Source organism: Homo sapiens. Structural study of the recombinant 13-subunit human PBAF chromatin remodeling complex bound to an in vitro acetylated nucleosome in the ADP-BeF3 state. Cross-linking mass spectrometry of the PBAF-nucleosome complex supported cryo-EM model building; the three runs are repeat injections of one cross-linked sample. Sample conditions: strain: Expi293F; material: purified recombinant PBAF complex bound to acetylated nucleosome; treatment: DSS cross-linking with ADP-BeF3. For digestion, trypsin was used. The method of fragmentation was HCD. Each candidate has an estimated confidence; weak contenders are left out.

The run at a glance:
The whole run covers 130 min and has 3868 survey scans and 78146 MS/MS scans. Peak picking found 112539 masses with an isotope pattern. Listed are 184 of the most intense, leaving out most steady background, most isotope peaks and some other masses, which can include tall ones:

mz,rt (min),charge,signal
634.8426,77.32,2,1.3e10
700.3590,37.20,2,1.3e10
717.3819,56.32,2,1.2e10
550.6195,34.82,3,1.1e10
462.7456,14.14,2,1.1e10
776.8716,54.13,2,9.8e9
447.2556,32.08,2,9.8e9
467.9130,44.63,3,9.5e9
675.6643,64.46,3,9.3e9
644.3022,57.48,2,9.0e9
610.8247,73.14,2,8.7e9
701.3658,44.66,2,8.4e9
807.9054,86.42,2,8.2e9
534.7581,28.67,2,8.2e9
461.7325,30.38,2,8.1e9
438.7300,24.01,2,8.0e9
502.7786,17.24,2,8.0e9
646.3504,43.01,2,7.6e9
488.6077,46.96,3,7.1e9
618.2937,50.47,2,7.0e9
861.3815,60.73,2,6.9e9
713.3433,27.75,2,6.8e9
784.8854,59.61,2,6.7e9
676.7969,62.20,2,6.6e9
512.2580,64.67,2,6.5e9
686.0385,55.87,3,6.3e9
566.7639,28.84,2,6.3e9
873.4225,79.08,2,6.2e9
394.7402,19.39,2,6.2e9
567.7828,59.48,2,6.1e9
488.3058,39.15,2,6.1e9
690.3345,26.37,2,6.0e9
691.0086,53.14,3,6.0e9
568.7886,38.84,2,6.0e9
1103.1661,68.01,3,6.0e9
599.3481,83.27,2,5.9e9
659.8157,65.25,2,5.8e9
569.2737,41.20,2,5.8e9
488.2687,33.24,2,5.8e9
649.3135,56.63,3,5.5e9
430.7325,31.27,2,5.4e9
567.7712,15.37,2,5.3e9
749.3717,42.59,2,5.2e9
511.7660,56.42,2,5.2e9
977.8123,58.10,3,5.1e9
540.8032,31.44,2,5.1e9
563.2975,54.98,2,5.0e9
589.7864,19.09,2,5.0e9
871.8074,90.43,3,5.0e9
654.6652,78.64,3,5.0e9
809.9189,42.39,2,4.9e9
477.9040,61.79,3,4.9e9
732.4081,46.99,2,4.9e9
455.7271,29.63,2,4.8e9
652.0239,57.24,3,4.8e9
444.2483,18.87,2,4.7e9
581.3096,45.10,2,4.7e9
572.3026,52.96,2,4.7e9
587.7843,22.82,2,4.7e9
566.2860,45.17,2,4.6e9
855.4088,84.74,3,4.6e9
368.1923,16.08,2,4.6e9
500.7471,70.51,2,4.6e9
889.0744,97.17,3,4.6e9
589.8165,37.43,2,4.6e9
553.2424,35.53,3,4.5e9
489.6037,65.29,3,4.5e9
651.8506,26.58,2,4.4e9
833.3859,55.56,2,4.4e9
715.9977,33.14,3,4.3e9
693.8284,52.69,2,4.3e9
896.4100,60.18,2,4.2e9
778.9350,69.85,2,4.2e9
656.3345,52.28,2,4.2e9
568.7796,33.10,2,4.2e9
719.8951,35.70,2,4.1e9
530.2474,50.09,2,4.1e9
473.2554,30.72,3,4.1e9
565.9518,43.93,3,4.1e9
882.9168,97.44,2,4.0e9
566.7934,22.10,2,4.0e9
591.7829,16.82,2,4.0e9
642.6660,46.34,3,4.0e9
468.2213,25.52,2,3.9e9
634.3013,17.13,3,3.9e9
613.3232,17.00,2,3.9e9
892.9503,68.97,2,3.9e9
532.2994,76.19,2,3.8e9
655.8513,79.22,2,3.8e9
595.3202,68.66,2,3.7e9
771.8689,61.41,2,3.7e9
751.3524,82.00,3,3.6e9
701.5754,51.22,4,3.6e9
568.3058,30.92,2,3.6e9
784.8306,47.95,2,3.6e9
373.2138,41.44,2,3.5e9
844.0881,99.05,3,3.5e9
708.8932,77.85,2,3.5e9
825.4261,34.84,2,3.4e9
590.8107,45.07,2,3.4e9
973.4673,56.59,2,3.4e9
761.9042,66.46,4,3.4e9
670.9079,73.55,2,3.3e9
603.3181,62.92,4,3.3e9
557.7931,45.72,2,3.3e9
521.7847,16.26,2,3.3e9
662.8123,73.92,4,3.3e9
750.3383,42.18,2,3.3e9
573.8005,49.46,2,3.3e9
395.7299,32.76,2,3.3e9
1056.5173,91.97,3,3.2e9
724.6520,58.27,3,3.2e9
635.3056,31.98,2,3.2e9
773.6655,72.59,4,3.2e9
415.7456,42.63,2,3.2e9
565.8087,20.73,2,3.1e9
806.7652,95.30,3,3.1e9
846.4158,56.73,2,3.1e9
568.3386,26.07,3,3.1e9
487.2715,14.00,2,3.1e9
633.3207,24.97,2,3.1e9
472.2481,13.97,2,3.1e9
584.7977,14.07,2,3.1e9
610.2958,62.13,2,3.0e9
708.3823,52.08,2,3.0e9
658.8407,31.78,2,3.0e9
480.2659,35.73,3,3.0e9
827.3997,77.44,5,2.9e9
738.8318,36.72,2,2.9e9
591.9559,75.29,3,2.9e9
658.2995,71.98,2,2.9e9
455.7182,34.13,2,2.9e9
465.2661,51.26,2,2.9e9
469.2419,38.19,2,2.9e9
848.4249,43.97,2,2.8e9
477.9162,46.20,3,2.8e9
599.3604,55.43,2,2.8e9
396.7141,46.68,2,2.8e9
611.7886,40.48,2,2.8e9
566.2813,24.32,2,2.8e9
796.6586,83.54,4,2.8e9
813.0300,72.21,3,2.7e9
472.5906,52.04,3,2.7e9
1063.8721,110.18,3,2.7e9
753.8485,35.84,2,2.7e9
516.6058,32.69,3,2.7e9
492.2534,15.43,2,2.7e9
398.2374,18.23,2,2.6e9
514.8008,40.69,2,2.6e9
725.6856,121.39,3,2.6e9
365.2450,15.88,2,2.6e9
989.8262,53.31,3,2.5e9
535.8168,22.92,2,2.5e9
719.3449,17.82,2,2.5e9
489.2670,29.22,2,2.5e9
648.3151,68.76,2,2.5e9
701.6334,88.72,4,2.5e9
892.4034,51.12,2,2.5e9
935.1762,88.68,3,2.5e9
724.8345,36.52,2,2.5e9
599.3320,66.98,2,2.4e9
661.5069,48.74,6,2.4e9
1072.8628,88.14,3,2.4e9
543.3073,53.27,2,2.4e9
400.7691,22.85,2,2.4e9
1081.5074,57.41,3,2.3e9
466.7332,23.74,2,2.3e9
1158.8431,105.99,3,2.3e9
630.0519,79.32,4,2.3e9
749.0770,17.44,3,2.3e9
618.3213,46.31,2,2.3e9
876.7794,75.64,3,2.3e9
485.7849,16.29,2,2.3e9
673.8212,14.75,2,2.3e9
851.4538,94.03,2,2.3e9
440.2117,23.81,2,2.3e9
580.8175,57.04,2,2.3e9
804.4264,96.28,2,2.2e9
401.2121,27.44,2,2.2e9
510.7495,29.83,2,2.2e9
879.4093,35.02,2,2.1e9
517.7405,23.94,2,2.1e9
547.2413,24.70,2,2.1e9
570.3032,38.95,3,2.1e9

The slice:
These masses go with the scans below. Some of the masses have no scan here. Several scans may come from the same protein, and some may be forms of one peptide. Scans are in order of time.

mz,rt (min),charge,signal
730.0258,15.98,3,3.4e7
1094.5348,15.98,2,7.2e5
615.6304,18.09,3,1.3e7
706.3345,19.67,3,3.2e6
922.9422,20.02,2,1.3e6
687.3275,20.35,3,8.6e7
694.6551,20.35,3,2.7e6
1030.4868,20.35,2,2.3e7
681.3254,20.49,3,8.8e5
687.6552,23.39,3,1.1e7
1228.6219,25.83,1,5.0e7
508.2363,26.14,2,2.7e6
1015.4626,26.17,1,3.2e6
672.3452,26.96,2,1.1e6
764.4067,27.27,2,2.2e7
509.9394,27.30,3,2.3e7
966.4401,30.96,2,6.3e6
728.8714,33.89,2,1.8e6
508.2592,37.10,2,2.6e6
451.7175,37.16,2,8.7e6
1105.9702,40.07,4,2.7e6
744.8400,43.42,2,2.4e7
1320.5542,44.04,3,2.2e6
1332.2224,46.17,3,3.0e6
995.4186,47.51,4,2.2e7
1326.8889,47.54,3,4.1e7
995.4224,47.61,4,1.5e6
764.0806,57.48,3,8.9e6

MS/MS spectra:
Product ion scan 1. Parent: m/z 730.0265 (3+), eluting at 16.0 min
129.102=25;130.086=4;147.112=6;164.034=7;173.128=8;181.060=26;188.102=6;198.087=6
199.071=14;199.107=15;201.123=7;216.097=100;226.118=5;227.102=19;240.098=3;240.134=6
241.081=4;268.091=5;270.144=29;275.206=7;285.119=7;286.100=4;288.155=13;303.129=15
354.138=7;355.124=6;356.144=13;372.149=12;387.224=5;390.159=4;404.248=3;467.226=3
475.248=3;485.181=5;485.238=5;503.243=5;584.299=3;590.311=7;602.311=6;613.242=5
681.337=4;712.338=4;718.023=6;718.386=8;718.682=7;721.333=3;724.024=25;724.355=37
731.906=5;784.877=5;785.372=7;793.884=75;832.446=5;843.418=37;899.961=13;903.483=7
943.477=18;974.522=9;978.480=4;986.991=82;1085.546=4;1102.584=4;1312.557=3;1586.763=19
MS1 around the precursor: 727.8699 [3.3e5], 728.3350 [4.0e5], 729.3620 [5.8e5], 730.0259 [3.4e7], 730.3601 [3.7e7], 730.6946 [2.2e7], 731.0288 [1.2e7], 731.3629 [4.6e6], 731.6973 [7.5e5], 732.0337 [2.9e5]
Leading candidate: SQSSIVPEEEQAANKGEEKK
Probability: 0.99
Also possible: none
Protein: SWI/SNF-related matrix-associated actin-dependent regulator of chromatin subfamily E member 1 (SMARCE1, Q969G3)
Fragment annotation: y1 at 147.11, y2 at 275.21, y3 at 404.25, y5 at 590.31, y7 at 832.45, y8 at 903.48, y9 at 974.52, y10 at 1102.58, y14 at 1586.76, y14^2 at 793.88, y15^2 at 843.42, y16^2 at 899.96, y17^2 at 943.48, y18^2 at 986.99, b2 at 216.10, b3 at 303.13, b4 at 390.16, b5 at 503.24, b6 at 602.31, y1-18 at 129.10, y1-17 at 130.09, y3-17 at 387.22, y10-17 at 1085.55, y14-18^2 at 784.88, y14-17^2 at 785.37, y18-17^2 at 978.48, b2-18 at 198.09, b2-17 at 199.07, b3-18 at 285.12, b3-17 at 286.10, b4-18 at 372.15, b5-18 at 485.24, b6-18 at 584.30, a2 at 188.10, a5 at 475.25, precursor-18^3 at 724.02, precursor-17^3 at 724.36, int. SI-28 at 173.13, int. PE-28 at 199.11, int. SI at 201.12, int. PE at 227.10, int. SSI-18 at 270.14, int. SSI at 288.16, int. PEE at 356.14, int. PEEEQ at 613.24

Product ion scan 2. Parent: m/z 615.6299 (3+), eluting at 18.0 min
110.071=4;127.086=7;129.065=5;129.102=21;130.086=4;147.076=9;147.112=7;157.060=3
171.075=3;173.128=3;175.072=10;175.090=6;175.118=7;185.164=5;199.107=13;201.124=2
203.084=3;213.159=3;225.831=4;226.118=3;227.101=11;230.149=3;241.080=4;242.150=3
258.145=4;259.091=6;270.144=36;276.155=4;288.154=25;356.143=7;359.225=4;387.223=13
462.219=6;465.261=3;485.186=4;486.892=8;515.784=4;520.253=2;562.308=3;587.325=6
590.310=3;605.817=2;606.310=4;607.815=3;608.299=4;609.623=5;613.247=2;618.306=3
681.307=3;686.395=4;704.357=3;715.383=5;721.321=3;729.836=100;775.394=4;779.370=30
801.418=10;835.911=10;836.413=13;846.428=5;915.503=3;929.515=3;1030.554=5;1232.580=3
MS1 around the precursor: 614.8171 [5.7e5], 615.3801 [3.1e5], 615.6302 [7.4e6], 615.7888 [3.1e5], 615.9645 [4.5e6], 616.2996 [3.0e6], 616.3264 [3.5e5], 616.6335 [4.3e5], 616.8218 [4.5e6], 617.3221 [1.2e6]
Leading candidate: SSIVPEEEQAANKGEEK
Probability: 0.99
Also possible: none
Protein: SWI/SNF-related matrix-associated actin-dependent regulator of chromatin subfamily E member 1 (SMARCE1, Q969G3)
Fragment annotation: y1 at 147.11, y2 at 276.16, y4 at 462.22, y5 at 590.31, y6 at 704.36, y7 at 775.39, y8 at 846.43, y11 at 1232.58, y12^2 at 681.31, y13^2 at 729.84, y14^2 at 779.37, y15^2 at 835.91, b2 at 175.07, b3 at 288.15, b4 at 387.22, y1-18 at 129.10, y1-17 at 130.09, y2-18 at 258.15, y13-17^2 at 721.32, b2-18 at 157.06, b3-18 at 270.14, a2 at 147.08, a4 at 359.23, precursor-18^3 at 609.62, int. SI-28 at 173.13, int. IV-28 at 185.16, int. PE-28 at 199.11, int. SI at 201.12, int. IV at 213.16, int. PE at 227.10, int. EE-18 at 241.08, int. EE at 259.09, int. PEE at 356.14, int. PEEE at 485.19, int. PEEEQ at 613.25, y15^2 isotope at 836.41

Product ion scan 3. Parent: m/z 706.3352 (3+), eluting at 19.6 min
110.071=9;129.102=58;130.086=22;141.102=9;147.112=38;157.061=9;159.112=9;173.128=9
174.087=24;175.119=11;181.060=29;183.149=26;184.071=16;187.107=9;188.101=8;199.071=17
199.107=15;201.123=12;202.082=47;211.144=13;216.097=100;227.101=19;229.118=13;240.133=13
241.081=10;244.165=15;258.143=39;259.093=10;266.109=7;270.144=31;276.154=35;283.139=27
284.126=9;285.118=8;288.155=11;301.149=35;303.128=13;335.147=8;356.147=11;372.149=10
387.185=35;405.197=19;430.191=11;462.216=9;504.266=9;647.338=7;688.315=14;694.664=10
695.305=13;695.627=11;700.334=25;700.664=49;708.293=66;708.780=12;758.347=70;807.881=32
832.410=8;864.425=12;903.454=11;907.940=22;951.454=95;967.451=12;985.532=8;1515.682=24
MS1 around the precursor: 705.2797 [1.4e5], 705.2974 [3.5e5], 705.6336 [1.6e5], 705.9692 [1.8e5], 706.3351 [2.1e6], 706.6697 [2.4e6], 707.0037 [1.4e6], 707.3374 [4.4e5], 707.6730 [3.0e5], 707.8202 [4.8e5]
Against scan 1, the neutral mass is about 71.07 Da lighter. The peaks in common include scan 1's b2, b3 and y1. Moved by the same mass, divided by the ion's charge: that scan's y8 to 832.41 (y7 here), y9 to 903.45 (y8 here), y14 to 1515.68 (y13 here), y14^2 to 758.35 (y13^2 here), y15^2 to 807.88 (y14^2 here).
Leading candidate: SQSSIVPEEEQAANK(cam)GEEK
Probability: 0.75
Also possible: none
Protein: SWI/SNF-related matrix-associated actin-dependent regulator of chromatin subfamily E member 1 (SMARCE1, Q969G3), if the peptide is right
Fragment annotation: y1 at 147.11, y2 at 276.15, y3 at 405.20, y4 at 462.22, y5 at 647.34, y7 at 832.41, y8 at 903.45, y13 at 1515.68, y13^2 at 758.35, y14^2 at 807.88, y15^2 at 864.43, y16^2 at 907.94, y17^2 at 951.45, b2 at 216.10, b3 at 303.13, y1-18 at 129.10, y1-17 at 130.09, y2-18 at 258.14, y3-18 at 387.19, b2-17 at 199.07, b3-18 at 285.12, b4-18 at 372.15, a2 at 188.10, precursor-18^3 at 700.33, precursor-17^3 at 700.66, int. SI-28 at 173.13, int. PE-28 at 199.11, int. SI at 201.12, int. PE at 227.10, int. EE-18 at 241.08, int. EE at 259.09, int. SSI-18 at 270.14, int. SSI at 288.16

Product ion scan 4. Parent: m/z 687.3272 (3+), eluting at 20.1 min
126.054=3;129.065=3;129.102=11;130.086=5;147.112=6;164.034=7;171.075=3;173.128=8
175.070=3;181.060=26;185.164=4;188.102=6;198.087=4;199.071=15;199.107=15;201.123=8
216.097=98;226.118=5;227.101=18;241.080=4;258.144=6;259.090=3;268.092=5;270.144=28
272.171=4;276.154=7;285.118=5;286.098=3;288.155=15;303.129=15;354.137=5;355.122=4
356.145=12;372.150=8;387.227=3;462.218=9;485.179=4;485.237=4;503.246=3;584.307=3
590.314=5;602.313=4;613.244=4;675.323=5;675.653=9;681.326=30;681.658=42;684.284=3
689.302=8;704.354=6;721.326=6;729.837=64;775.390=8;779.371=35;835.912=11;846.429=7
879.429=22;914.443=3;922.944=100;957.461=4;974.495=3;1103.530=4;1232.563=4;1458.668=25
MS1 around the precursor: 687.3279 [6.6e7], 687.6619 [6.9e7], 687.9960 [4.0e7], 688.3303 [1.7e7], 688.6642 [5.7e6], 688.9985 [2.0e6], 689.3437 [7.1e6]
Compared with scan 1, this peptide measures about 128.10 Da lighter. Recurring here: scan 1's b2, b3, b5, b6 and y1. Shifted by that mass: scan 1's y3 to 276.15 (y2 here), y5 to 462.22 (y4 here), y7 to 704.35 (y6 here), y8 to 775.39 (y7 here), y9 to 846.43 (y8 here).
Leading candidate: SQSSIVPEEEQAANKGEEK
Probability: 0.99
Also possible: none
Protein: SWI/SNF-related matrix-associated actin-dependent regulator of chromatin subfamily E member 1 (SMARCE1, Q969G3)
Fragment annotation: y1 at 147.11, y2 at 276.15, y4 at 462.22, y5 at 590.31, y6 at 704.35, y7 at 775.39, y8 at 846.43, y9 at 974.50, y10 at 1103.53, y11 at 1232.56, y13 at 1458.67, y13^2 at 729.84, y14^2 at 779.37, y15^2 at 835.91, y16^2 at 879.43, y17^2 at 922.94, b2 at 216.10, b3 at 303.13, b5 at 503.25, b6 at 602.31, y1-18 at 129.10, y1-17 at 130.09, y2-18 at 258.14, y13-17^2 at 721.33, b2-18 at 198.09, b2-17 at 199.07, b3-18 at 285.12, b4-18 at 372.15, b5-18 at 485.24, b6-18 at 584.31, a2 at 188.10, precursor-17^3 at 681.66, int. SI-28 at 173.13, int. SS at 175.07, int. PE-28 at 199.11, int. SI at 201.12, int. PE at 227.10, int. EE-18 at 241.08, int. EE at 259.09, int. SSI-18 at 270.14, int. SSI at 288.16, int. PEE at 356.15, int. PEEEQ at 613.24, int. PEEEQA at 684.28

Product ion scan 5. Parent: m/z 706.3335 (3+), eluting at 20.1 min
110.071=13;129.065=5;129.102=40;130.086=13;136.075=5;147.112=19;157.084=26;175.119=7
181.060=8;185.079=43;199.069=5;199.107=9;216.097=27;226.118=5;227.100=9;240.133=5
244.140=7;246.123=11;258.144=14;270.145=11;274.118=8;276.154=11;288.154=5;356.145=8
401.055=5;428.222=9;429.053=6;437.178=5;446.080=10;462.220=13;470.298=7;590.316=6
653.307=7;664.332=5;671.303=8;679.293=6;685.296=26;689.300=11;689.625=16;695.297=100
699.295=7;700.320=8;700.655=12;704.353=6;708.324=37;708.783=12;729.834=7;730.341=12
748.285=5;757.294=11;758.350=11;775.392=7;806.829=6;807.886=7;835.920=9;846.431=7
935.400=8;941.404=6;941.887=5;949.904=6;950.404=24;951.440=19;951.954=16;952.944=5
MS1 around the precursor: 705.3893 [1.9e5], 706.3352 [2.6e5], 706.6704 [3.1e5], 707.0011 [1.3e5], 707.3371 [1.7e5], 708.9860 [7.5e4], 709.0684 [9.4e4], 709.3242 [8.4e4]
Leading candidate: SQSSIVPE(cam)EEQAANKGEEK
Probability: 0.25
Also possible: SQSSIVPEE(cam)EQAANKGEEK (0.25); SQSSIVPEEE(cam)QAANKGEEK (0.25)
The site of the modification is ambiguous.
Protein: SWI/SNF-related matrix-associated actin-dependent regulator of chromatin subfamily E member 1 (SMARCE1, Q969G3), if the peptide is right
Fragment annotation (top candidate): y1 at 147.11, y2 at 276.15, y4 at 462.22, y5 at 590.32, y6 at 704.35, y7 at 775.39, y8 at 846.43, y13^2 at 758.35, y14^2 at 807.89, b2 at 216.10, y1-18 at 129.10, y1-17 at 130.09, y2-18 at 258.14, b2-17 at 199.07, precursor-17^3 at 700.66, int. SSI-18 at 270.15, int. SSI at 288.15

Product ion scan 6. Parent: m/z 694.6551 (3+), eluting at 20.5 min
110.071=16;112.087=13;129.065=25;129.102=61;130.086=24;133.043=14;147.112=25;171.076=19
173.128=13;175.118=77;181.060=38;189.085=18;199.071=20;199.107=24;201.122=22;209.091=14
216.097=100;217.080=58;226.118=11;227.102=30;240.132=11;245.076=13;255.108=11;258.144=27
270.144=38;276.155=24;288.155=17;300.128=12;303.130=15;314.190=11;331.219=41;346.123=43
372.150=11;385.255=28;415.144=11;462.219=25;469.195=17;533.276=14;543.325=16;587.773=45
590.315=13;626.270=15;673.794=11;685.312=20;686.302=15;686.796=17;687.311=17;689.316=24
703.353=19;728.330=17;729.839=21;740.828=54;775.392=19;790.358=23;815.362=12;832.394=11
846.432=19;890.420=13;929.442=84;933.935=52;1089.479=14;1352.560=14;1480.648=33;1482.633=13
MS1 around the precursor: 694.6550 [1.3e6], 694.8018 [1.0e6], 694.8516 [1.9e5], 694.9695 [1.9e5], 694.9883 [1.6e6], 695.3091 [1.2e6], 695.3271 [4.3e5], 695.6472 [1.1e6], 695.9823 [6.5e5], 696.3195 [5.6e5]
Compared with scan 4, this peptide measures about 21.98 Da heavier. Shared peaks include scan 4's b2, b3, y1, y2, y4, y5, y7 and y8. Shifted by that mass, divided by the ion's charge: scan 4's y13 to 1480.65, y13^2 to 740.83, y14^2 to 790.36, y16^2 to 890.42, y17^2 to 933.94.
Leading candidate: SQSSIVPEEEQAANKGEEK + a sodium ion in place of a proton (+21.982 Da) (site open)
Probability: 0.90
Also possible: none
Protein: SWI/SNF-related matrix-associated actin-dependent regulator of chromatin subfamily E member 1 (SMARCE1, Q969G3)
Fragment annotation: y1 at 147.11, y2 at 276.16, y4 at 462.22, y5 at 590.32, y7 at 775.39, y8 at 846.43, y13 at 1480.65, y13^2 at 740.83, y14^2 at 790.36, y16^2 at 890.42, y17^2 at 933.94, b2 at 216.10, b3 at 303.13, y1-18 at 129.10, y1-17 at 130.09, y2-18 at 258.14, b2-17 at 199.07, b4-18 at 372.15, int. SSI-18 at 270.14, int. SSI at 288.16

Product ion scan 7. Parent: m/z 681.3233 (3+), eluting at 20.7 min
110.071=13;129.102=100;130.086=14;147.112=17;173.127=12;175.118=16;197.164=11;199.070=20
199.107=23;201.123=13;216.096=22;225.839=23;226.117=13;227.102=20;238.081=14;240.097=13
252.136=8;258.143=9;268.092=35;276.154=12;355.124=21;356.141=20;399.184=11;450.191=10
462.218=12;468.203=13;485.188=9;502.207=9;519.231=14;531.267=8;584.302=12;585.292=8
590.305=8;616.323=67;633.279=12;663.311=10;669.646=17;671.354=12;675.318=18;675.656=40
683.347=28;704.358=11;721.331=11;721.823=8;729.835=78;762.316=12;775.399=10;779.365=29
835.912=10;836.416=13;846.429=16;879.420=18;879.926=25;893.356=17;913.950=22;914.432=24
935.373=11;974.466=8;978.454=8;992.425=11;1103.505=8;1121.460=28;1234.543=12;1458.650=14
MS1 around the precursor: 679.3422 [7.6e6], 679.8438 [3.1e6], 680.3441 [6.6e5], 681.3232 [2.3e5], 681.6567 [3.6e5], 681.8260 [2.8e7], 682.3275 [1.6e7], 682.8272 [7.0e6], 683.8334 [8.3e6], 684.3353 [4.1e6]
Compared with scan 4, the neutral mass is about 18.01 Da lighter. The peaks in common include that scan's y6, y7, y8, y13, y13^2, y14^2, y15^2 and y16^2. Shifted by that mass, divided by the ion's charge: that scan's b6 to 584.30, y17^2 to 913.95.
Leading candidate: SQS(-h2o)SIVPEEEQAANKGEEK
Probability: 0.75
Also possible: SQSS(-h2o)IVPEEEQAANKGEEK (0.15)
The site of the modification is ambiguous.
Protein: SWI/SNF-related matrix-associated actin-dependent regulator of chromatin subfamily E member 1 (SMARCE1, Q969G3)
Fragment annotation (top candidate): y1 at 147.11, y2 at 276.15, y4 at 462.22, y5 at 590.31, y6 at 704.36, y7 at 775.40, y8 at 846.43, y13 at 1458.65, y13^2 at 729.84, y14^2 at 779.37, y15^2 at 835.91, y16^2 at 879.42, y17^2 at 913.95, b2 at 216.10, b6 at 584.30, y1-18 at 129.10, y1-17 at 130.09, y2-18 at 258.14, y13-17^2 at 721.33, b2-17 at 199.07, b3-17 at 268.09, b4-17 at 355.12, b5-17 at 468.20, precursor-18^3 at 675.32, precursor-17^3 at 675.66, int. SI-28 at 173.13, int. PE-28 at 199.11, int. SI at 201.12, int. PE at 227.10, int. PEE at 356.14, int. PEEE at 485.19, y15^2 isotope at 836.42, y16^2 isotope at 879.93

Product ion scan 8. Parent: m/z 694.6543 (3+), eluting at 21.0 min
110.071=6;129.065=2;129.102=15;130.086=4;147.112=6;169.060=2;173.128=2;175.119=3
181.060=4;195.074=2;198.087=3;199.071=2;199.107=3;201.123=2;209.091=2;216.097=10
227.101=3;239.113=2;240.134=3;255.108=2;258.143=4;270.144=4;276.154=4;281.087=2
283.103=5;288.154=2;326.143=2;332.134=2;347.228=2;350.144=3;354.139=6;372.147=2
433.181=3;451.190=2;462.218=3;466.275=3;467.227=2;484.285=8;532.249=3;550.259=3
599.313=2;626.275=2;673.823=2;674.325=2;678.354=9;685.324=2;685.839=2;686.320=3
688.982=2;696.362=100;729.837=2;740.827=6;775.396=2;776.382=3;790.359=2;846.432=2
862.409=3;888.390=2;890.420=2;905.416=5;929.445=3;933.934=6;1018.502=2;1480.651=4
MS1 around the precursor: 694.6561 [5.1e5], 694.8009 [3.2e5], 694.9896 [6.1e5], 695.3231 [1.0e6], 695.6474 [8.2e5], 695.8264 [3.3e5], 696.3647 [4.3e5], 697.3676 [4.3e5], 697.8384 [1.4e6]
The same precursor as scan 6. A modification may sit on another residue here, which would move the fragments between the two sites. Shared peaks include that scan's y4, y7, y8, y13, y13^2, y14^2, y16^2 and y17^2.
Leading candidate: SQSSIVPEEEQAANKGEEK and a sodium ion in place of a proton (+21.982 Da), position not fixed by the fragments
Probability: 0.90
Also possible: none
Protein: SWI/SNF-related matrix-associated actin-dependent regulator of chromatin subfamily E member 1 (SMARCE1, Q969G3)
Fragment annotation: y1 at 147.11, y2 at 276.15, y4 at 462.22, y7 at 775.40, y8 at 846.43, y13 at 1480.65, y13^2 at 740.83, y14^2 at 790.36, y16^2 at 890.42, y17^2 at 933.93, b2 at 216.10, y1-18 at 129.10, y1-17 at 130.09, y2-18 at 258.14, b2-18 at 198.09, b2-17 at 199.07, b4-18 at 372.15, precursor-17^3 at 688.98, int. SSI-18 at 270.14, int. SSI at 288.15

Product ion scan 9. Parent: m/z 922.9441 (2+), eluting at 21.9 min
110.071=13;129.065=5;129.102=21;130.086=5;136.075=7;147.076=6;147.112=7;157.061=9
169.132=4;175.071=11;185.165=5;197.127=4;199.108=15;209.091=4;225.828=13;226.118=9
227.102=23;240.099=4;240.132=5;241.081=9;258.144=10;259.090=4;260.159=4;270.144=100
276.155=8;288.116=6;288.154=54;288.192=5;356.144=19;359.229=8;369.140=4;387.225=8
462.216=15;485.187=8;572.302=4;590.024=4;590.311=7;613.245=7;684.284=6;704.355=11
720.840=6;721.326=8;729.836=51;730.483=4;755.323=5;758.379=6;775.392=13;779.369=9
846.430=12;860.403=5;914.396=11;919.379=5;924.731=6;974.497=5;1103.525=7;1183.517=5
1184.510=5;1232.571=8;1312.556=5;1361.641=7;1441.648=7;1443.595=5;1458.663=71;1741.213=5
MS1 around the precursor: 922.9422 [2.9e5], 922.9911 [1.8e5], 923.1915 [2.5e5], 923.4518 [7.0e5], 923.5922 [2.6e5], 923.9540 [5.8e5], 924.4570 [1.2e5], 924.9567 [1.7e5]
Same neutral mass as scan 2, in a different charge state, but 4 min later. Recurring here: that scan's y4, y5, y6, y7, y8, y11, y13^2 and y14^2.
Leading candidate: SSIVPEEEQAANKGEEK
Probability: 0.99
Also possible: none
Protein: SWI/SNF-related matrix-associated actin-dependent regulator of chromatin subfamily E member 1 (SMARCE1, Q969G3)
Fragment annotation: y1 at 147.11, y2 at 276.16, y4 at 462.22, y5 at 590.31, y6 at 704.36, y7 at 775.39, y8 at 846.43, y9 at 974.50, y10 at 1103.53, y11 at 1232.57, y13 at 1458.66, y13^2 at 729.84, y14^2 at 779.37, b2 at 175.07, b3 at 288.15, b4 at 387.23, b14^2 at 720.84, y1-18 at 129.10, y1-17 at 130.09, y2-18 at 258.14, y5-18 at 572.30, y13-17 at 1441.65, y13-17^2 at 721.33, b2-18 at 157.06, b3-18 at 270.14, a2 at 147.08, a3 at 260.16, a4 at 359.23, int. VP-28 at 169.13, int. VP at 197.13, int. PE-28 at 199.11, int. PE-18 at 209.09, int. PE at 227.10, int. EE-18 at 241.08, int. EE at 259.09, int. PEE at 356.14, int. PEEE at 485.19, int. PEEEQ at 613.25, int. PEEEQA at 684.28

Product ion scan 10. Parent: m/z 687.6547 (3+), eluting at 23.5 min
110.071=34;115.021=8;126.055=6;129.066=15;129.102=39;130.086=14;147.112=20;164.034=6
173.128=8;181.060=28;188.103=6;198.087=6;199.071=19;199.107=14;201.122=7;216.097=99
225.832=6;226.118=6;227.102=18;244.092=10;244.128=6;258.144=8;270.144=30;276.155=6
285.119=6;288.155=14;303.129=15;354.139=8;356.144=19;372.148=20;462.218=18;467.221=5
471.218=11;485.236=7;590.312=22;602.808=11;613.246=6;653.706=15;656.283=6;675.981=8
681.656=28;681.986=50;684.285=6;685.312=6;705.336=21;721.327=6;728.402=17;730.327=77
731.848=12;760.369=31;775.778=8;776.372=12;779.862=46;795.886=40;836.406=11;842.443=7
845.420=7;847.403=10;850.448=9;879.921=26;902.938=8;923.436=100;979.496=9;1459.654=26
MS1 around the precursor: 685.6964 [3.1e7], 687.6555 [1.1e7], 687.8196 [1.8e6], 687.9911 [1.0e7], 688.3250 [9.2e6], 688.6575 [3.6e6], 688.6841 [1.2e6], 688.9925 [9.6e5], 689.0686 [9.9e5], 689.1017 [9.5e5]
Relative to scan 4, the neutral mass is about 0.98 Da heavier. The peaks in common include scan 4's b2, b3, y1, y2, y4 and y5. Shifted by that mass, divided by the ion's charge: scan 4's y6 to 705.34, y7 to 776.37, y13 to 1459.65, y13^2 to 730.33, y14^2 to 779.86.
Leading candidate: SQSSIVPEEEQAAN(deam)KGEEK
Probability: 0.99
Also possible: none
Protein: SWI/SNF-related matrix-associated actin-dependent regulator of chromatin subfamily E member 1 (SMARCE1, Q969G3)
Fragment annotation: y1 at 147.11, y2 at 276.16, y4 at 462.22, y5 at 590.31, y6 at 705.34, y7 at 776.37, y13 at 1459.65, y13^2 at 730.33, y14^2 at 779.86, y15^2 at 836.41, y16^2 at 879.92, y17^2 at 923.44, b2 at 216.10, b3 at 303.13, y1-18 at 129.10, y1-17 at 130.09, y2-18 at 258.14, y13-18^2 at 721.33, b2-18 at 198.09, b2-17 at 199.07, b3-18 at 285.12, b4-18 at 372.15, b5-18 at 485.24, a2 at 188.10, precursor-18^3 at 681.66, precursor-17^3 at 681.99, int. SI-28 at 173.13, int. PE-28 at 199.11, int. SI at 201.12, int. PE at 227.10, int. N(deam)K at 244.13, int. SSI-18 at 270.14, int. SSI at 288.16, int. PEE at 356.14, int. PEEEQ at 613.25, int. PEEEQA at 684.29

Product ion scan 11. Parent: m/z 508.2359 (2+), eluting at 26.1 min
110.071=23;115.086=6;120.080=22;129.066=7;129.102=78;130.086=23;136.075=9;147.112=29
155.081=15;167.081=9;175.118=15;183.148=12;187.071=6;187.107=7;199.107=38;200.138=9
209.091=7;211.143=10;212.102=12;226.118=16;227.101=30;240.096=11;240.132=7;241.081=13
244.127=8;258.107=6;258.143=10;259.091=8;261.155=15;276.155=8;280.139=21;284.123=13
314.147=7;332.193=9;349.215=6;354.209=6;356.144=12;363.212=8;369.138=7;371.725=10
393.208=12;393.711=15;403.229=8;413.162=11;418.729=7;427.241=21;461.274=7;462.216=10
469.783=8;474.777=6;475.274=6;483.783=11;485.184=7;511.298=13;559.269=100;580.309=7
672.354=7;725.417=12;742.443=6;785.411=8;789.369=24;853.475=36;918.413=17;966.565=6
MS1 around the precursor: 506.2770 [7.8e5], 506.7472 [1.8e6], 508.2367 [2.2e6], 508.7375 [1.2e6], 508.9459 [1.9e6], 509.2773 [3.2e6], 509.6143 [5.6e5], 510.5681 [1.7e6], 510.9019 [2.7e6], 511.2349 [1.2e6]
Leading candidate: PEEEQAANK
Probability: 0.99
Also possible: none
Protein: SWI/SNF-related matrix-associated actin-dependent regulator of chromatin subfamily E member 1 (SMARCE1, Q969G3)
Fragment annotation: y1 at 147.11, y2 at 261.16, y3 at 332.19, y4 at 403.23, y7 at 789.37, y8 at 918.41, b2 at 227.10, b3 at 356.14, b4 at 485.18, y1-18 at 129.10, y1-17 at 130.09, y2-17 at 244.13, b2-18 at 209.09, a2 at 199.11

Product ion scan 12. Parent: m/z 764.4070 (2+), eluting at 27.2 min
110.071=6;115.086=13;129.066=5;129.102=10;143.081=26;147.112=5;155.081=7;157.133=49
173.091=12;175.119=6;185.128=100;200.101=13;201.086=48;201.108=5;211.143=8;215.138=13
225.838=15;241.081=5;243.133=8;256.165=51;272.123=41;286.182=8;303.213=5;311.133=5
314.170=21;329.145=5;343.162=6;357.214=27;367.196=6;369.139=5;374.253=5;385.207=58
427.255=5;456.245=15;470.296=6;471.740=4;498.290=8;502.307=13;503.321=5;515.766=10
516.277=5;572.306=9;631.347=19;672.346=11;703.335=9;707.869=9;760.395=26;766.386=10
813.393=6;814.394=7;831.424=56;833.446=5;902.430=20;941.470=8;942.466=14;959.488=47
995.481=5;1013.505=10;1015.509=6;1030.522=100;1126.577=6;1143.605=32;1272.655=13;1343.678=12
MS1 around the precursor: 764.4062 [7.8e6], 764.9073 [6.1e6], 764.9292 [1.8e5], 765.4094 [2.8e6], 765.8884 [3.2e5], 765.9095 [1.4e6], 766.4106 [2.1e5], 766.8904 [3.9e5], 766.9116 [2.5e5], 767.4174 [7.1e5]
Leading candidate: IAAEIAQAEEQARK
Probability: 0.99
Also possible: none
Protein: SWI/SNF-related matrix-associated actin-dependent regulator of chromatin subfamily E member 1 (SMARCE1, Q969G3)
Fragment annotation: y1 at 147.11, y2 at 303.21, y3 at 374.25, y4 at 502.31, y5 at 631.35, y6 at 760.40, y7 at 831.42, y8 at 959.49, y9 at 1030.52, y9^2 at 515.77, y10 at 1143.61, y10^2 at 572.31, y11 at 1272.66, y12 at 1343.68, y12^2 at 672.35, y13^2 at 707.87, b2 at 185.13, b3 at 256.17, b4 at 385.21, b5 at 498.29, y1-18 at 129.10, y7-17 at 814.39, y8-18 at 941.47, y8-17 at 942.47, y9-17 at 1013.51, y10-17 at 1126.58, b4-18 at 367.20, a2 at 157.13, a4 at 357.21, a5 at 470.30, int. AA-28 at 115.09, int. AA at 143.08, int. AE-28 at 173.09, int. AQ at 200.10, int. AE at 201.09, int. EI-28 at 215.14, int. EI at 243.13, int. AAE at 272.12, int. QAE-18 at 311.13, int. AEI at 314.17, int. QAE at 329.15

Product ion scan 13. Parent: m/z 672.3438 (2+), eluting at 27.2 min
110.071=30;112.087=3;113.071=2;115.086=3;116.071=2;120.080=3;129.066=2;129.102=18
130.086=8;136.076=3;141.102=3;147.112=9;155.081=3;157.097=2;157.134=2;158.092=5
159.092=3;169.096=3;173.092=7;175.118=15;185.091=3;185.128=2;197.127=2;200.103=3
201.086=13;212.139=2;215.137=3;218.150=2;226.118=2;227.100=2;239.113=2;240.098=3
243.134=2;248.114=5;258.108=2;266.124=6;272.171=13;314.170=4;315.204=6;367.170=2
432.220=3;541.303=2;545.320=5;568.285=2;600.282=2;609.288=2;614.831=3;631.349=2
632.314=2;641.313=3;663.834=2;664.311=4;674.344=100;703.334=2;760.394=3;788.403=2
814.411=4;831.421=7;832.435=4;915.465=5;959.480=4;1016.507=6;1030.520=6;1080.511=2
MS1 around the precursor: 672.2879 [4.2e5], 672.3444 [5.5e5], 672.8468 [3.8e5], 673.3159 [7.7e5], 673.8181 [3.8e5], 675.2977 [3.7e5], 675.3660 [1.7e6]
Relative to scan 12, the neutral mass is about 184.13 Da lighter. Shared peaks include that scan's y1, y5, y6, y7, y8 and y9. Moved by the same mass: that scan's b4 to 201.09 (b2 here), b5 to 314.17 (b3 here).
Leading candidate: AEIAQAEEQARK
Probability: 0.99
Also possible: none
Protein: SWI/SNF-related matrix-associated actin-dependent regulator of chromatin subfamily E member 1 (SMARCE1, Q969G3)
Fragment annotation: y1 at 147.11, y5 at 631.35, y6 at 760.39, y7 at 831.42, y8 at 959.48, y9 at 1030.52, b2 at 201.09, b3 at 314.17, y1-18 at 129.10, y1-17 at 130.09, y7-17 at 814.41, a2 at 173.09, precursor-17^2 at 663.83, immonium R-17 at 112.09

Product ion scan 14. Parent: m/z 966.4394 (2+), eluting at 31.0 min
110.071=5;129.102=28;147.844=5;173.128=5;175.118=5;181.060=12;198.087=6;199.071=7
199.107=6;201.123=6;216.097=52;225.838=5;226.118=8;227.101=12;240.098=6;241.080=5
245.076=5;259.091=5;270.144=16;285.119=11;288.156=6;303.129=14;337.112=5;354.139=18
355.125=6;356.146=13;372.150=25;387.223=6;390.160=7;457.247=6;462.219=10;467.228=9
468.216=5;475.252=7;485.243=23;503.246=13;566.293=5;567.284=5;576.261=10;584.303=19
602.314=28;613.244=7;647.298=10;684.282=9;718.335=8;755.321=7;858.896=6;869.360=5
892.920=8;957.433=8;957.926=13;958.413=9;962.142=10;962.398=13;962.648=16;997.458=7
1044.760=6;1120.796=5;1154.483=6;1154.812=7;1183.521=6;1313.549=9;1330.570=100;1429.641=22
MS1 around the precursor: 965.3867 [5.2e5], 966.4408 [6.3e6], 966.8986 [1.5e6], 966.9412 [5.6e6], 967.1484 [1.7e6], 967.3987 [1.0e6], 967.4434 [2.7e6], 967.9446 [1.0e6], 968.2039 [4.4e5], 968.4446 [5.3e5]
Against scan 4, the neutral mass is about 128.10 Da lighter. Recurring here: scan 4's b2, b3, b5 and b6. Moved by the same mass: that scan's y5 to 462.22 (y4 here), y6 to 576.26 (y5 here), y7 to 647.30 (y6 here), y8 to 718.34 (y7 here), y13 to 1330.57 (y12 here).
Leading candidate: SQSSIVPEEEQAANKGEE
Probability: 0.99
Also possible: none
Protein: SWI/SNF-related matrix-associated actin-dependent regulator of chromatin subfamily E member 1 (SMARCE1, Q969G3)
Fragment annotation: y4 at 462.22, y5 at 576.26, y6 at 647.30, y7 at 718.34, y12 at 1330.57, y13 at 1429.64, y16^2 at 858.90, b2 at 216.10, b3 at 303.13, b4 at 390.16, b5 at 503.25, b6 at 602.31, b17^2 at 892.92, y2-18 at 259.09, y9-17 at 958.41, y12-17 at 1313.55, b2-18 at 198.09, b2-17 at 199.07, b3-18 at 285.12, b4-18 at 372.15, b6-18 at 584.30, a5 at 475.25, precursor-17^2 at 957.93, int. SI-28 at 173.13, int. PE-28 at 199.11, int. SI at 201.12, int. PE at 227.10, int. SSI-18 at 270.14, int. SSI at 288.16, int. PEE at 356.15, int. SSIV at 387.22, int. PEEEQ at 613.24, int. PEEEQA at 684.28

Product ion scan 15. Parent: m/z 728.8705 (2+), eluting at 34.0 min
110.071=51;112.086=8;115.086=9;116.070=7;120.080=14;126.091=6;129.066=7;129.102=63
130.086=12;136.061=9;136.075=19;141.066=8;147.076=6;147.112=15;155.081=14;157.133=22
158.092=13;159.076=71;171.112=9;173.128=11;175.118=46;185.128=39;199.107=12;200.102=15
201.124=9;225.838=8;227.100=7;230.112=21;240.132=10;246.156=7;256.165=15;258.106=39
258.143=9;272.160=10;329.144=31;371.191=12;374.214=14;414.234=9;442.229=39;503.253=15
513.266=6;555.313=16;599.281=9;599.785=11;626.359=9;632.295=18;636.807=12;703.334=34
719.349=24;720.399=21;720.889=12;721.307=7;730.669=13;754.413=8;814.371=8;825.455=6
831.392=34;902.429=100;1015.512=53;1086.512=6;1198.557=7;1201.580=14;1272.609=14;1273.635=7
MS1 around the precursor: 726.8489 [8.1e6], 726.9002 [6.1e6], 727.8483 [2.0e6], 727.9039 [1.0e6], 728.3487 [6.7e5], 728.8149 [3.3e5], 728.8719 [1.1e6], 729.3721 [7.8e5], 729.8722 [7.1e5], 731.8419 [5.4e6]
Relative to scan 12, this peptide measures about 71.07 Da lighter. The peaks in common include that scan's b2 and b3. Shifted by that mass, divided by the ion's charge: scan 12's y11 to 1201.58 (y10 here), y12 to 1272.61 (y11 here), y12^2 to 636.81 (y11^2 here).
Leading candidate: IAAE(cam)IAQAEEQAR
Probability: 0.90
Also possible: none
Protein: SWI/SNF-related matrix-associated actin-dependent regulator of chromatin subfamily E member 1 (SMARCE1, Q969G3)
Fragment annotation: y1 at 175.12, y2 at 246.16, y3 at 374.21, y4 at 503.25, y5 at 632.30, y6 at 703.33, y7 at 831.39, y8 at 902.43, y9 at 1015.51, y10 at 1201.58, y11 at 1272.61, y11^2 at 636.81, b2 at 185.13, b3 at 256.17, b4 at 442.23, b5 at 555.31, b7 at 754.41, b8 at 825.46, y1-17 at 158.09, y7-17 at 814.37, a2 at 157.13, a4 at 414.23, int. AQ at 200.10, int. AE(cam)-28 at 230.11, int. AE(cam) at 258.11, int. AAE(cam) at 329.14, int. AE(cam)I at 371.19, immonium R-17 at 112.09

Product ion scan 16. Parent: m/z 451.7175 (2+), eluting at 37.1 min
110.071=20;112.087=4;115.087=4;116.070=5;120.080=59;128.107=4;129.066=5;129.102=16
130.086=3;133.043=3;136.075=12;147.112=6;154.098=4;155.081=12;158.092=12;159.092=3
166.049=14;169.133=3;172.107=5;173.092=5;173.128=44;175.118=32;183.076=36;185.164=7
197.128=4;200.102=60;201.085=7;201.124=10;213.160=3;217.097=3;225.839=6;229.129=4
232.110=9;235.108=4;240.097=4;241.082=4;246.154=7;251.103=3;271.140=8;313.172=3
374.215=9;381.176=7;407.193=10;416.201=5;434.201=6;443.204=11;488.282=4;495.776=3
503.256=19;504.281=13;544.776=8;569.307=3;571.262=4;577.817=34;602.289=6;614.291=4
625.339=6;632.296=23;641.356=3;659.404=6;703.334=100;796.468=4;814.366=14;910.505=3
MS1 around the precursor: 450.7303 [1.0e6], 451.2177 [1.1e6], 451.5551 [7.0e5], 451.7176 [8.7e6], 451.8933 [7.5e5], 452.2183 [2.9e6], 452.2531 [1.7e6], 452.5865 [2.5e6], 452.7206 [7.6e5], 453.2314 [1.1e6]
Relative to scan 15, the neutral mass is about 554.31 Da lighter. Recurring here: that scan's y1, y2, y3, y4, y5 and y6. Moved by the same mass: scan 15's b7 to 200.10 (b2 here).
Leading candidate: AQAEEQAR
Probability: 0.99
Also possible: none
Protein: SWI/SNF-related matrix-associated actin-dependent regulator of chromatin subfamily E member 1 (SMARCE1, Q969G3)
Fragment annotation: y1 at 175.12, y2 at 246.15, y3 at 374.22, y4 at 503.26, y5 at 632.30, y6 at 703.33, y7^2 at 416.20, b2 at 200.10, b3 at 271.14, y1-17 at 158.09, y2-17 at 229.13, y5-18 at 614.29, y7-17 at 814.37, y7-18^2 at 407.19, b2-17 at 183.08, a2 at 172.11, precursor-17^2 at 443.20, int. AE-28 at 173.09, int. AE at 201.09, immonium R-17 at 112.09

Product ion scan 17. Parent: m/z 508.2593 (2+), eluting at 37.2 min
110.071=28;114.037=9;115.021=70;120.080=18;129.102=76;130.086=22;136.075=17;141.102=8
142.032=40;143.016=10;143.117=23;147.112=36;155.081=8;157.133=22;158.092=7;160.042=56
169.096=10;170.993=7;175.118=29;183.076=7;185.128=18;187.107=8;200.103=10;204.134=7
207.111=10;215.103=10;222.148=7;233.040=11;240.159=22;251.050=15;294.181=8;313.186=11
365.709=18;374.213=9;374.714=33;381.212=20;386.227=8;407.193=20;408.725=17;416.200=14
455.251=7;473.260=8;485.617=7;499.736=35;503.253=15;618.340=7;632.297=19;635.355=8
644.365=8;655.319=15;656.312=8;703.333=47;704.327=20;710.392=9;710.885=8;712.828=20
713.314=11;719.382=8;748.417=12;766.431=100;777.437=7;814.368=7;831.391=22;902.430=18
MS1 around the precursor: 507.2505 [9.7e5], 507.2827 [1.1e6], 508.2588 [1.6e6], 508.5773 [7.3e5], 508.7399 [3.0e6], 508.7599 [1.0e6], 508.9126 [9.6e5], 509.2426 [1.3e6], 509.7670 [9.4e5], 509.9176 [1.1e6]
Compared with scan 16, the neutral mass is about 113.08 Da heavier. Recurring here: that scan's y1, y3, y4, y5, y6 and y7^2. Moved by the same mass: scan 16's b2 to 313.19 (b3 here).
Leading candidate: IAQAEEQAR
Probability: 0.99
Also possible: none
Protein: SWI/SNF-related matrix-associated actin-dependent regulator of chromatin subfamily E member 1 (SMARCE1, Q969G3)
Fragment annotation: y1 at 175.12, y3 at 374.21, y4 at 503.25, y5 at 632.30, y6 at 703.33, y7 at 831.39, y7^2 at 416.20, y8 at 902.43, b2 at 185.13, b3 at 313.19, y1-17 at 158.09, y7-17 at 814.37, y7-18^2 at 407.19, a2 at 157.13

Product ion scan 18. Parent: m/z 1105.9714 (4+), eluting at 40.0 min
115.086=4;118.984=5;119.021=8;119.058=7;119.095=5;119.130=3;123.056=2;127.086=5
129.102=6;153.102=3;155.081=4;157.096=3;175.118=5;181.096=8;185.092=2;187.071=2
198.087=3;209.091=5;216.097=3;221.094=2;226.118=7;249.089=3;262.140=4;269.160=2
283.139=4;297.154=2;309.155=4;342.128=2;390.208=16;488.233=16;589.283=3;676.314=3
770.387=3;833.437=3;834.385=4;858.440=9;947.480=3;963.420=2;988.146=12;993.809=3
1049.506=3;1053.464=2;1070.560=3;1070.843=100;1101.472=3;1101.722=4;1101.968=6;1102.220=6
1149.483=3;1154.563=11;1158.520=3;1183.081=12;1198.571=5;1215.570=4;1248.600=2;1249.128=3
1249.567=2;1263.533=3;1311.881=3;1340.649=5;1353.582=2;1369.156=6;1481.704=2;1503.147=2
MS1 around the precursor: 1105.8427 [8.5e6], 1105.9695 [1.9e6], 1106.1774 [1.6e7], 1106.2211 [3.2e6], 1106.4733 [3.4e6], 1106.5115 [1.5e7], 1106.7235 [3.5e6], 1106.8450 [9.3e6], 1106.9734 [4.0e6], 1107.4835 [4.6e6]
Leading candidate: GEEKKDDENIPMETEETHLEETTESQQNGEEGTSTPEDK
Probability: 0.90
Also possible: none
Protein: SWI/SNF-related matrix-associated actin-dependent regulator of chromatin subfamily E member 1 (SMARCE1, Q969G3)
Fragment annotation: y2 at 262.14, y4 at 488.23, y5 at 589.28, y6 at 676.31, y8 at 834.39, y9 at 963.42, y11 at 1149.48, y12 at 1263.53, b2 at 187.07, b10 at 1158.52, b27^3 at 1053.46, b35^3 at 1311.88, y1-18 at 129.10, precursor-18^4 at 1101.47, precursor-17^4 at 1101.72, precursor-17^4 isotope at 1101.97, precursor-17^4 2nd isotope at 1102.22

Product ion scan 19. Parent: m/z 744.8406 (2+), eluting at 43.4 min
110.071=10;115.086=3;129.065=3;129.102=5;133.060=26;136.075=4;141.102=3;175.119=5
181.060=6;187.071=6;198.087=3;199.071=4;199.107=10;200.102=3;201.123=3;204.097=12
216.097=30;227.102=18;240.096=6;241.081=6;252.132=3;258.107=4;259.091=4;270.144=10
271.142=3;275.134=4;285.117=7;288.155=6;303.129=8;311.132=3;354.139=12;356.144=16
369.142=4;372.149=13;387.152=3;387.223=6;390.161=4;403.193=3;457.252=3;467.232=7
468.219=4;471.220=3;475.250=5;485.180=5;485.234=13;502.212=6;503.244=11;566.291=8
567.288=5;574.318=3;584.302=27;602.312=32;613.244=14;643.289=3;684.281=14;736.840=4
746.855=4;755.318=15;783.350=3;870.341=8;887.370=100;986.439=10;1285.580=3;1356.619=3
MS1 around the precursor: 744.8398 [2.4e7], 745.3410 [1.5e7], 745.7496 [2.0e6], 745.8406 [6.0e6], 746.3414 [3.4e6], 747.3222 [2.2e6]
Relative to scan 14, the neutral mass is about 443.20 Da lighter. Shared peaks include that scan's b2, b3, b4, b5 and b6. Shifted by that mass: that scan's y5 to 133.06 (y1 here), y6 to 204.10 (y2 here), y7 to 275.13 (y3 here), y12 to 887.37 (y8 here), y13 to 986.44 (y9 here).
Leading candidate: SQSSIVPEEEQAAN
Probability: 0.99
Also possible: none
Protein: SWI/SNF-related matrix-associated actin-dependent regulator of chromatin subfamily E member 1 (SMARCE1, Q969G3)
Fragment annotation: y1 at 133.06, y2 at 204.10, y3 at 275.13, y4 at 403.19, y8 at 887.37, y9 at 986.44, b2 at 216.10, b3 at 303.13, b4 at 390.16, b5 at 503.24, b6 at 602.31, b12 at 1285.58, b13 at 1356.62, y2-17 at 187.07, y3-17 at 258.11, y8-17 at 870.34, b2-18 at 198.09, b2-17 at 199.07, b3-18 at 285.12, b4-18 at 372.15, b5-18 at 485.23, b6-18 at 584.30, a5 at 475.25, a6 at 574.32, int. PE-28 at 199.11, int. QA at 200.10, int. SI at 201.12, int. PE at 227.10, int. EE-18 at 241.08, int. EE at 259.09, int. SSI-18 at 270.14, int. SSI at 288.16, int. PEE at 356.14, int. EEQ-18 at 369.14, int. EEQ at 387.15, int. SSIV at 387.22, int. PEEEQ at 613.24, int. PEEEQA at 684.28

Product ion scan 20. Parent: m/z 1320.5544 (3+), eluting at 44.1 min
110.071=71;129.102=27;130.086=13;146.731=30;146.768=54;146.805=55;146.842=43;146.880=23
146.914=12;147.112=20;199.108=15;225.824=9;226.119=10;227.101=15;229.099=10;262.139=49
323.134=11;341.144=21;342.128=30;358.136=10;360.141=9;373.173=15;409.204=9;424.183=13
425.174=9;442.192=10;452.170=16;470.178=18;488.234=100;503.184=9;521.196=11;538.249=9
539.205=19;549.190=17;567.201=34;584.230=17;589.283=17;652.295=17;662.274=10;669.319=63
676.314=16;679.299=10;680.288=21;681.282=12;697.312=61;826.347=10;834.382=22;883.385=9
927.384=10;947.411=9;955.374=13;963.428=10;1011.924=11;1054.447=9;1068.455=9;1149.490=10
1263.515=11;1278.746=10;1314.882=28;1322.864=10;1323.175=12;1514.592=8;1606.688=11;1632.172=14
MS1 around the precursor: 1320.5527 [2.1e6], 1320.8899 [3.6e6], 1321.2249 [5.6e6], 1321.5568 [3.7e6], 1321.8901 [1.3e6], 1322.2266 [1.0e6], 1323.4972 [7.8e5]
Leading candidate: KDD(-h2o)ENIPMETEETHLEETTESQQNGEEGTSTPEDK
Probability: 0.45
Also possible: KD(-h2o)DENIPMETEETHLEETTESQQNGEEGTSTPEDK (0.35); KDDE(-h2o)NIPMETEETHLEETTESQQNGEEGTSTPEDK (0.05)
The site of the modification is ambiguous.
Protein: SWI/SNF-related matrix-associated actin-dependent regulator of chromatin subfamily E member 1 (SMARCE1, Q969G3)
Fragment annotation (top candidate): y1 at 147.11, y2 at 262.14, y4 at 488.23, y5 at 589.28, y6 at 676.31, y8 at 834.38, y9 at 963.43, y11 at 1149.49, y15 at 1606.69, y29^2 at 1632.17, b3 at 341.14, b5 at 584.23, b6 at 697.31, b9 at 1054.45, b14^2 at 826.35, b16^2 at 947.41, b17^2 at 1011.92, y1-18 at 129.10, y1-17 at 130.09, y3-18 at 373.17, b2-18 at 226.12, b2-17 at 227.10, b3-18 at 323.13, b4-18 at 452.17, b5-17 at 567.20, b6-18 at 679.30, b6-17 at 680.29, a6 at 669.32, precursor-17^3 at 1314.88, int. TP at 199.11, int. PM at 229.10, int. PED at 342.13, int. ETE at 360.14, immonium H at 110.07

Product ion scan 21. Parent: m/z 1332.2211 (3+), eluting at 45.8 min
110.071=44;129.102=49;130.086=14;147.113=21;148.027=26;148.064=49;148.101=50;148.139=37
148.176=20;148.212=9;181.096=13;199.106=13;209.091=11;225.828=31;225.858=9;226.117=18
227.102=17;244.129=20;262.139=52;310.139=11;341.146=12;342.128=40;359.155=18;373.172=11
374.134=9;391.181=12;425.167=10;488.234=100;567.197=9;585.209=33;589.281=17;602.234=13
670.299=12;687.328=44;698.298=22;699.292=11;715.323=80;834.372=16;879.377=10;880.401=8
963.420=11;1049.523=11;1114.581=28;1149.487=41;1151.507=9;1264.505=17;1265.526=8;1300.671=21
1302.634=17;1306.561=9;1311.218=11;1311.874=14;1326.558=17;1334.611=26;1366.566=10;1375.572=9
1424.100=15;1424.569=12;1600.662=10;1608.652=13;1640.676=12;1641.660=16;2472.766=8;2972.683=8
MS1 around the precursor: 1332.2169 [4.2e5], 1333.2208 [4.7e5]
Against scan 18, this peptide measures about 426.22 Da lighter. Shared peaks include scan 18's y2, y4, y5, y9 and y11.
Leading candidate: KDDENIPM(ox)ETEETHLEETTESQQN(deam)GEEGTSTPEDK
Probability: 0.85
Also possible: none
Protein: SWI/SNF-related matrix-associated actin-dependent regulator of chromatin subfamily E member 1 (SMARCE1, Q969G3)
Fragment annotation: y1 at 147.11, y2 at 262.14, y3 at 391.18, y4 at 488.23, y5 at 589.28, y9 at 963.42, y11 at 1149.49, y12 at 1264.51, y29^2 at 1640.68, b2 at 244.13, b3 at 359.16, b5 at 602.23, b6 at 715.32, y1-18 at 129.10, y1-17 at 130.09, y3-18 at 373.17, y23-18^2 at 1265.53, b2-18 at 226.12, b2-17 at 227.10, b3-18 at 341.15, b3-17 at 342.13, b5-17 at 585.21, b6-17 at 698.30, a6 at 687.33, int. TP-18 at 181.10, int. TP at 199.11, int. PM(ox)E at 374.13, immonium H at 110.07

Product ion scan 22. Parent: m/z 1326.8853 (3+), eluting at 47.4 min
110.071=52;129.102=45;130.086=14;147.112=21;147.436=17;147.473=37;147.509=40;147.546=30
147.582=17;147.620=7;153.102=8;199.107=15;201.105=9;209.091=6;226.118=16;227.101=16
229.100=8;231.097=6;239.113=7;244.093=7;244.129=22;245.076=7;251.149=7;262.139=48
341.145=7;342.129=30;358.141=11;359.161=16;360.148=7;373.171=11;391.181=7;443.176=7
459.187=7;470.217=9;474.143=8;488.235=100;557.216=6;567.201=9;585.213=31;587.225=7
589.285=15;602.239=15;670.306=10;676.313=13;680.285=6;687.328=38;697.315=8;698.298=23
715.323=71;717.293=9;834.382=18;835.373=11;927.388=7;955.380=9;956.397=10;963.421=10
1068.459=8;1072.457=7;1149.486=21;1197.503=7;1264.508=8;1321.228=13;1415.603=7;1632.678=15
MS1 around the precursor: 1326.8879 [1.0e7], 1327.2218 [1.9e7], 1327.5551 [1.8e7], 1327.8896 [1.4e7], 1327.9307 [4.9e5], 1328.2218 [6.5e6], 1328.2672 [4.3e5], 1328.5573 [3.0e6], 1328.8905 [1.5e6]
Compared with scan 21, this peptide measures about 16.01 Da lighter. The peaks in common include scan 21's y1, y2, y3, y4, y5, y9, y11 and y12. Moved by the same mass, divided by the ion's charge: scan 21's y29^2 to 1632.68.
Leading candidate: KDDENIPMETEETHLEETTESQQN(deam)GEEGTSTPEDK
Probability: 0.90
Also possible: none
Protein: SWI/SNF-related matrix-associated actin-dependent regulator of chromatin subfamily E member 1 (SMARCE1, Q969G3)
Fragment annotation: y1 at 147.11, y2 at 262.14, y3 at 391.18, y4 at 488.24, y5 at 589.29, y6 at 676.31, y8 at 834.38, y9 at 963.42, y11 at 1149.49, y12 at 1264.51, y29^2 at 1632.68, b2 at 244.13, b5 at 602.24, b6 at 715.32, b9 at 1072.46, b24^2 at 1415.60, y1-18 at 129.10, y1-17 at 130.09, y3-18 at 373.17, b2-18 at 226.12, b2-17 at 227.10, b3-18 at 341.15, b3-17 at 342.13, b5-17 at 585.21, b6-18 at 697.32, b6-17 at 698.30, a6 at 687.33, int. TP at 199.11, int. PM-28 at 201.11, int. PM at 229.10, int. ET at 231.10, int. TH at 239.11, int. EN at 244.09, int. DE at 245.08, int. HL at 251.15, int. PME at 358.14, int. TPED at 443.18, int. PMET at 459.19, int. DDEN at 474.14, immonium H at 110.07

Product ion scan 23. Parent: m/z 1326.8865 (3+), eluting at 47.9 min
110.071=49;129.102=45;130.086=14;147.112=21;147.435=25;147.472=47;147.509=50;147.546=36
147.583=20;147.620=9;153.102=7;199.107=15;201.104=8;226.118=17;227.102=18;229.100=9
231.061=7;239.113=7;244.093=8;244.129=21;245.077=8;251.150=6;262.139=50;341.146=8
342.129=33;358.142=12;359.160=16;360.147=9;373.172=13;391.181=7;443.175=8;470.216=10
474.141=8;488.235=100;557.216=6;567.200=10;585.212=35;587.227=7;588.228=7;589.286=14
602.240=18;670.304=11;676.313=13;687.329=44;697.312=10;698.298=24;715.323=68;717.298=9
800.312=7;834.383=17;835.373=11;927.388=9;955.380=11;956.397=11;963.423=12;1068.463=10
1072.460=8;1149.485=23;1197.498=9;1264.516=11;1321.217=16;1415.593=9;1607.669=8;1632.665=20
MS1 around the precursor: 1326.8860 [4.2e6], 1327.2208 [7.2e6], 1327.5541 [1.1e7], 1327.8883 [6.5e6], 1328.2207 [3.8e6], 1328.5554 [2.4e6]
Same precursor as scan 22. Recurring here: that scan's y4, y5, y6, y8, y9, y11, y12 and y29^2.
Leading candidate: KDDENIPMETEETHLEETTESQQN(deam)GEEGTSTPEDK
Probability: 0.90
Also possible: none
Protein: SWI/SNF-related matrix-associated actin-dependent regulator of chromatin subfamily E member 1 (SMARCE1, Q969G3)
Fragment annotation: y1 at 147.11, y2 at 262.14, y3 at 391.18, y4 at 488.24, y5 at 589.29, y6 at 676.31, y8 at 834.38, y9 at 963.42, y11 at 1149.49, y12 at 1264.52, y15 at 1607.67, y29^2 at 1632.67, b2 at 244.13, b5 at 602.24, b6 at 715.32, b9 at 1072.46, b24^2 at 1415.59, y1-18 at 129.10, y1-17 at 130.09, y3-18 at 373.17, b2-18 at 226.12, b2-17 at 227.10, b3-18 at 341.15, b3-17 at 342.13, b5-17 at 585.21, b6-18 at 697.31, b6-17 at 698.30, a6 at 687.33, precursor-17^3 at 1321.22, int. TP at 199.11, int. PM-28 at 201.10, int. PM at 229.10, int. DD at 231.06, int. TH at 239.11, int. EN at 244.09, int. DE at 245.08, int. HL at 251.15, int. PME at 358.14, int. TPED at 443.18, int. PMETE at 588.23, immonium H at 110.07

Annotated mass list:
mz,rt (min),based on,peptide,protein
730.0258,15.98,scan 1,SQSSIVPEEEQAANKGEEKK,SMARCE1
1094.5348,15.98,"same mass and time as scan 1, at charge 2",SQSSIVPEEEQAANKGEEKK,SMARCE1
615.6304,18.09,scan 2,SSIVPEEEQAANKGEEK,SMARCE1
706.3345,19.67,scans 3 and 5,SQSSIVPEEEQAANK(cam)GEEK (uncertain),"SMARCE1, if the peptide is right"
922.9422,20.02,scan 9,SSIVPEEEQAANKGEEK,SMARCE1
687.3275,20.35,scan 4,SQSSIVPEEEQAANKGEEK,SMARCE1
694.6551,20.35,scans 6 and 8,SQSSIVPEEEQAANKGEEK + a sodium ion in place of a proton (+21.982 Da) (site open),SMARCE1
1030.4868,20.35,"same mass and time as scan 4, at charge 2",SQSSIVPEEEQAANKGEEK,SMARCE1
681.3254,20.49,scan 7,SQS(-h2o)SIVPEEEQAANKGEEK (site uncertain),SMARCE1
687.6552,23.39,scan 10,SQSSIVPEEEQAAN(deam)KGEEK,SMARCE1
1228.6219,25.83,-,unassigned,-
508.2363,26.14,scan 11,PEEEQAANK,SMARCE1
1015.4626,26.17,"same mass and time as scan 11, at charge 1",PEEEQAANK,SMARCE1
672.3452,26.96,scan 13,AEIAQAEEQARK,SMARCE1
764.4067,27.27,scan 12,IAAEIAQAEEQARK,SMARCE1
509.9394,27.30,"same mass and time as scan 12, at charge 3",IAAEIAQAEEQARK,SMARCE1
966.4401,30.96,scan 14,SQSSIVPEEEQAANKGEE,SMARCE1
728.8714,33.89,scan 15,IAAE(cam)IAQAEEQAR,SMARCE1
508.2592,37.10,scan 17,IAQAEEQAR,SMARCE1
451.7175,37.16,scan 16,AQAEEQAR,SMARCE1
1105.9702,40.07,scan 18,GEEKKDDENIPMETEETHLEETTESQQNGEEGTSTPEDK,SMARCE1
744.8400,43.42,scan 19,SQSSIVPEEEQAAN,SMARCE1
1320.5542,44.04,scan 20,KDD(-h2o)ENIPMETEETHLEETTESQQNGEEGTSTPEDK (site uncertain),SMARCE1
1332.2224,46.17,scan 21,KDDENIPM(ox)ETEETHLEETTESQQN(deam)GEEGTSTPEDK,SMARCE1
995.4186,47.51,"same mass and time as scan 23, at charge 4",KDDENIPMETEETHLEETTESQQN(deam)GEEGTSTPEDK,SMARCE1
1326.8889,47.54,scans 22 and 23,KDDENIPMETEETHLEETTESQQN(deam)GEEGTSTPEDK,SMARCE1
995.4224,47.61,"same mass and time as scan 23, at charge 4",KDDENIPMETEETHLEETTESQQN(deam)GEEGTSTPEDK,SMARCE1
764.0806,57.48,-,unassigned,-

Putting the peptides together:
- Scans 1, 2, 4, 6, 7, 8, 9, 10, 11, 12, 13, 14, 15, 16, 17, 18, 19, 20, 21, 22 and 23: 13 peptides of SWI/SNF-related matrix-associated actin-dependent regulator of chromatin subfamily E member 1 (SMARCE1, Q969G3). These scans cover residues 285-298 and 314-367 of its 411 residues. Scans 3 and 5 may belong here too.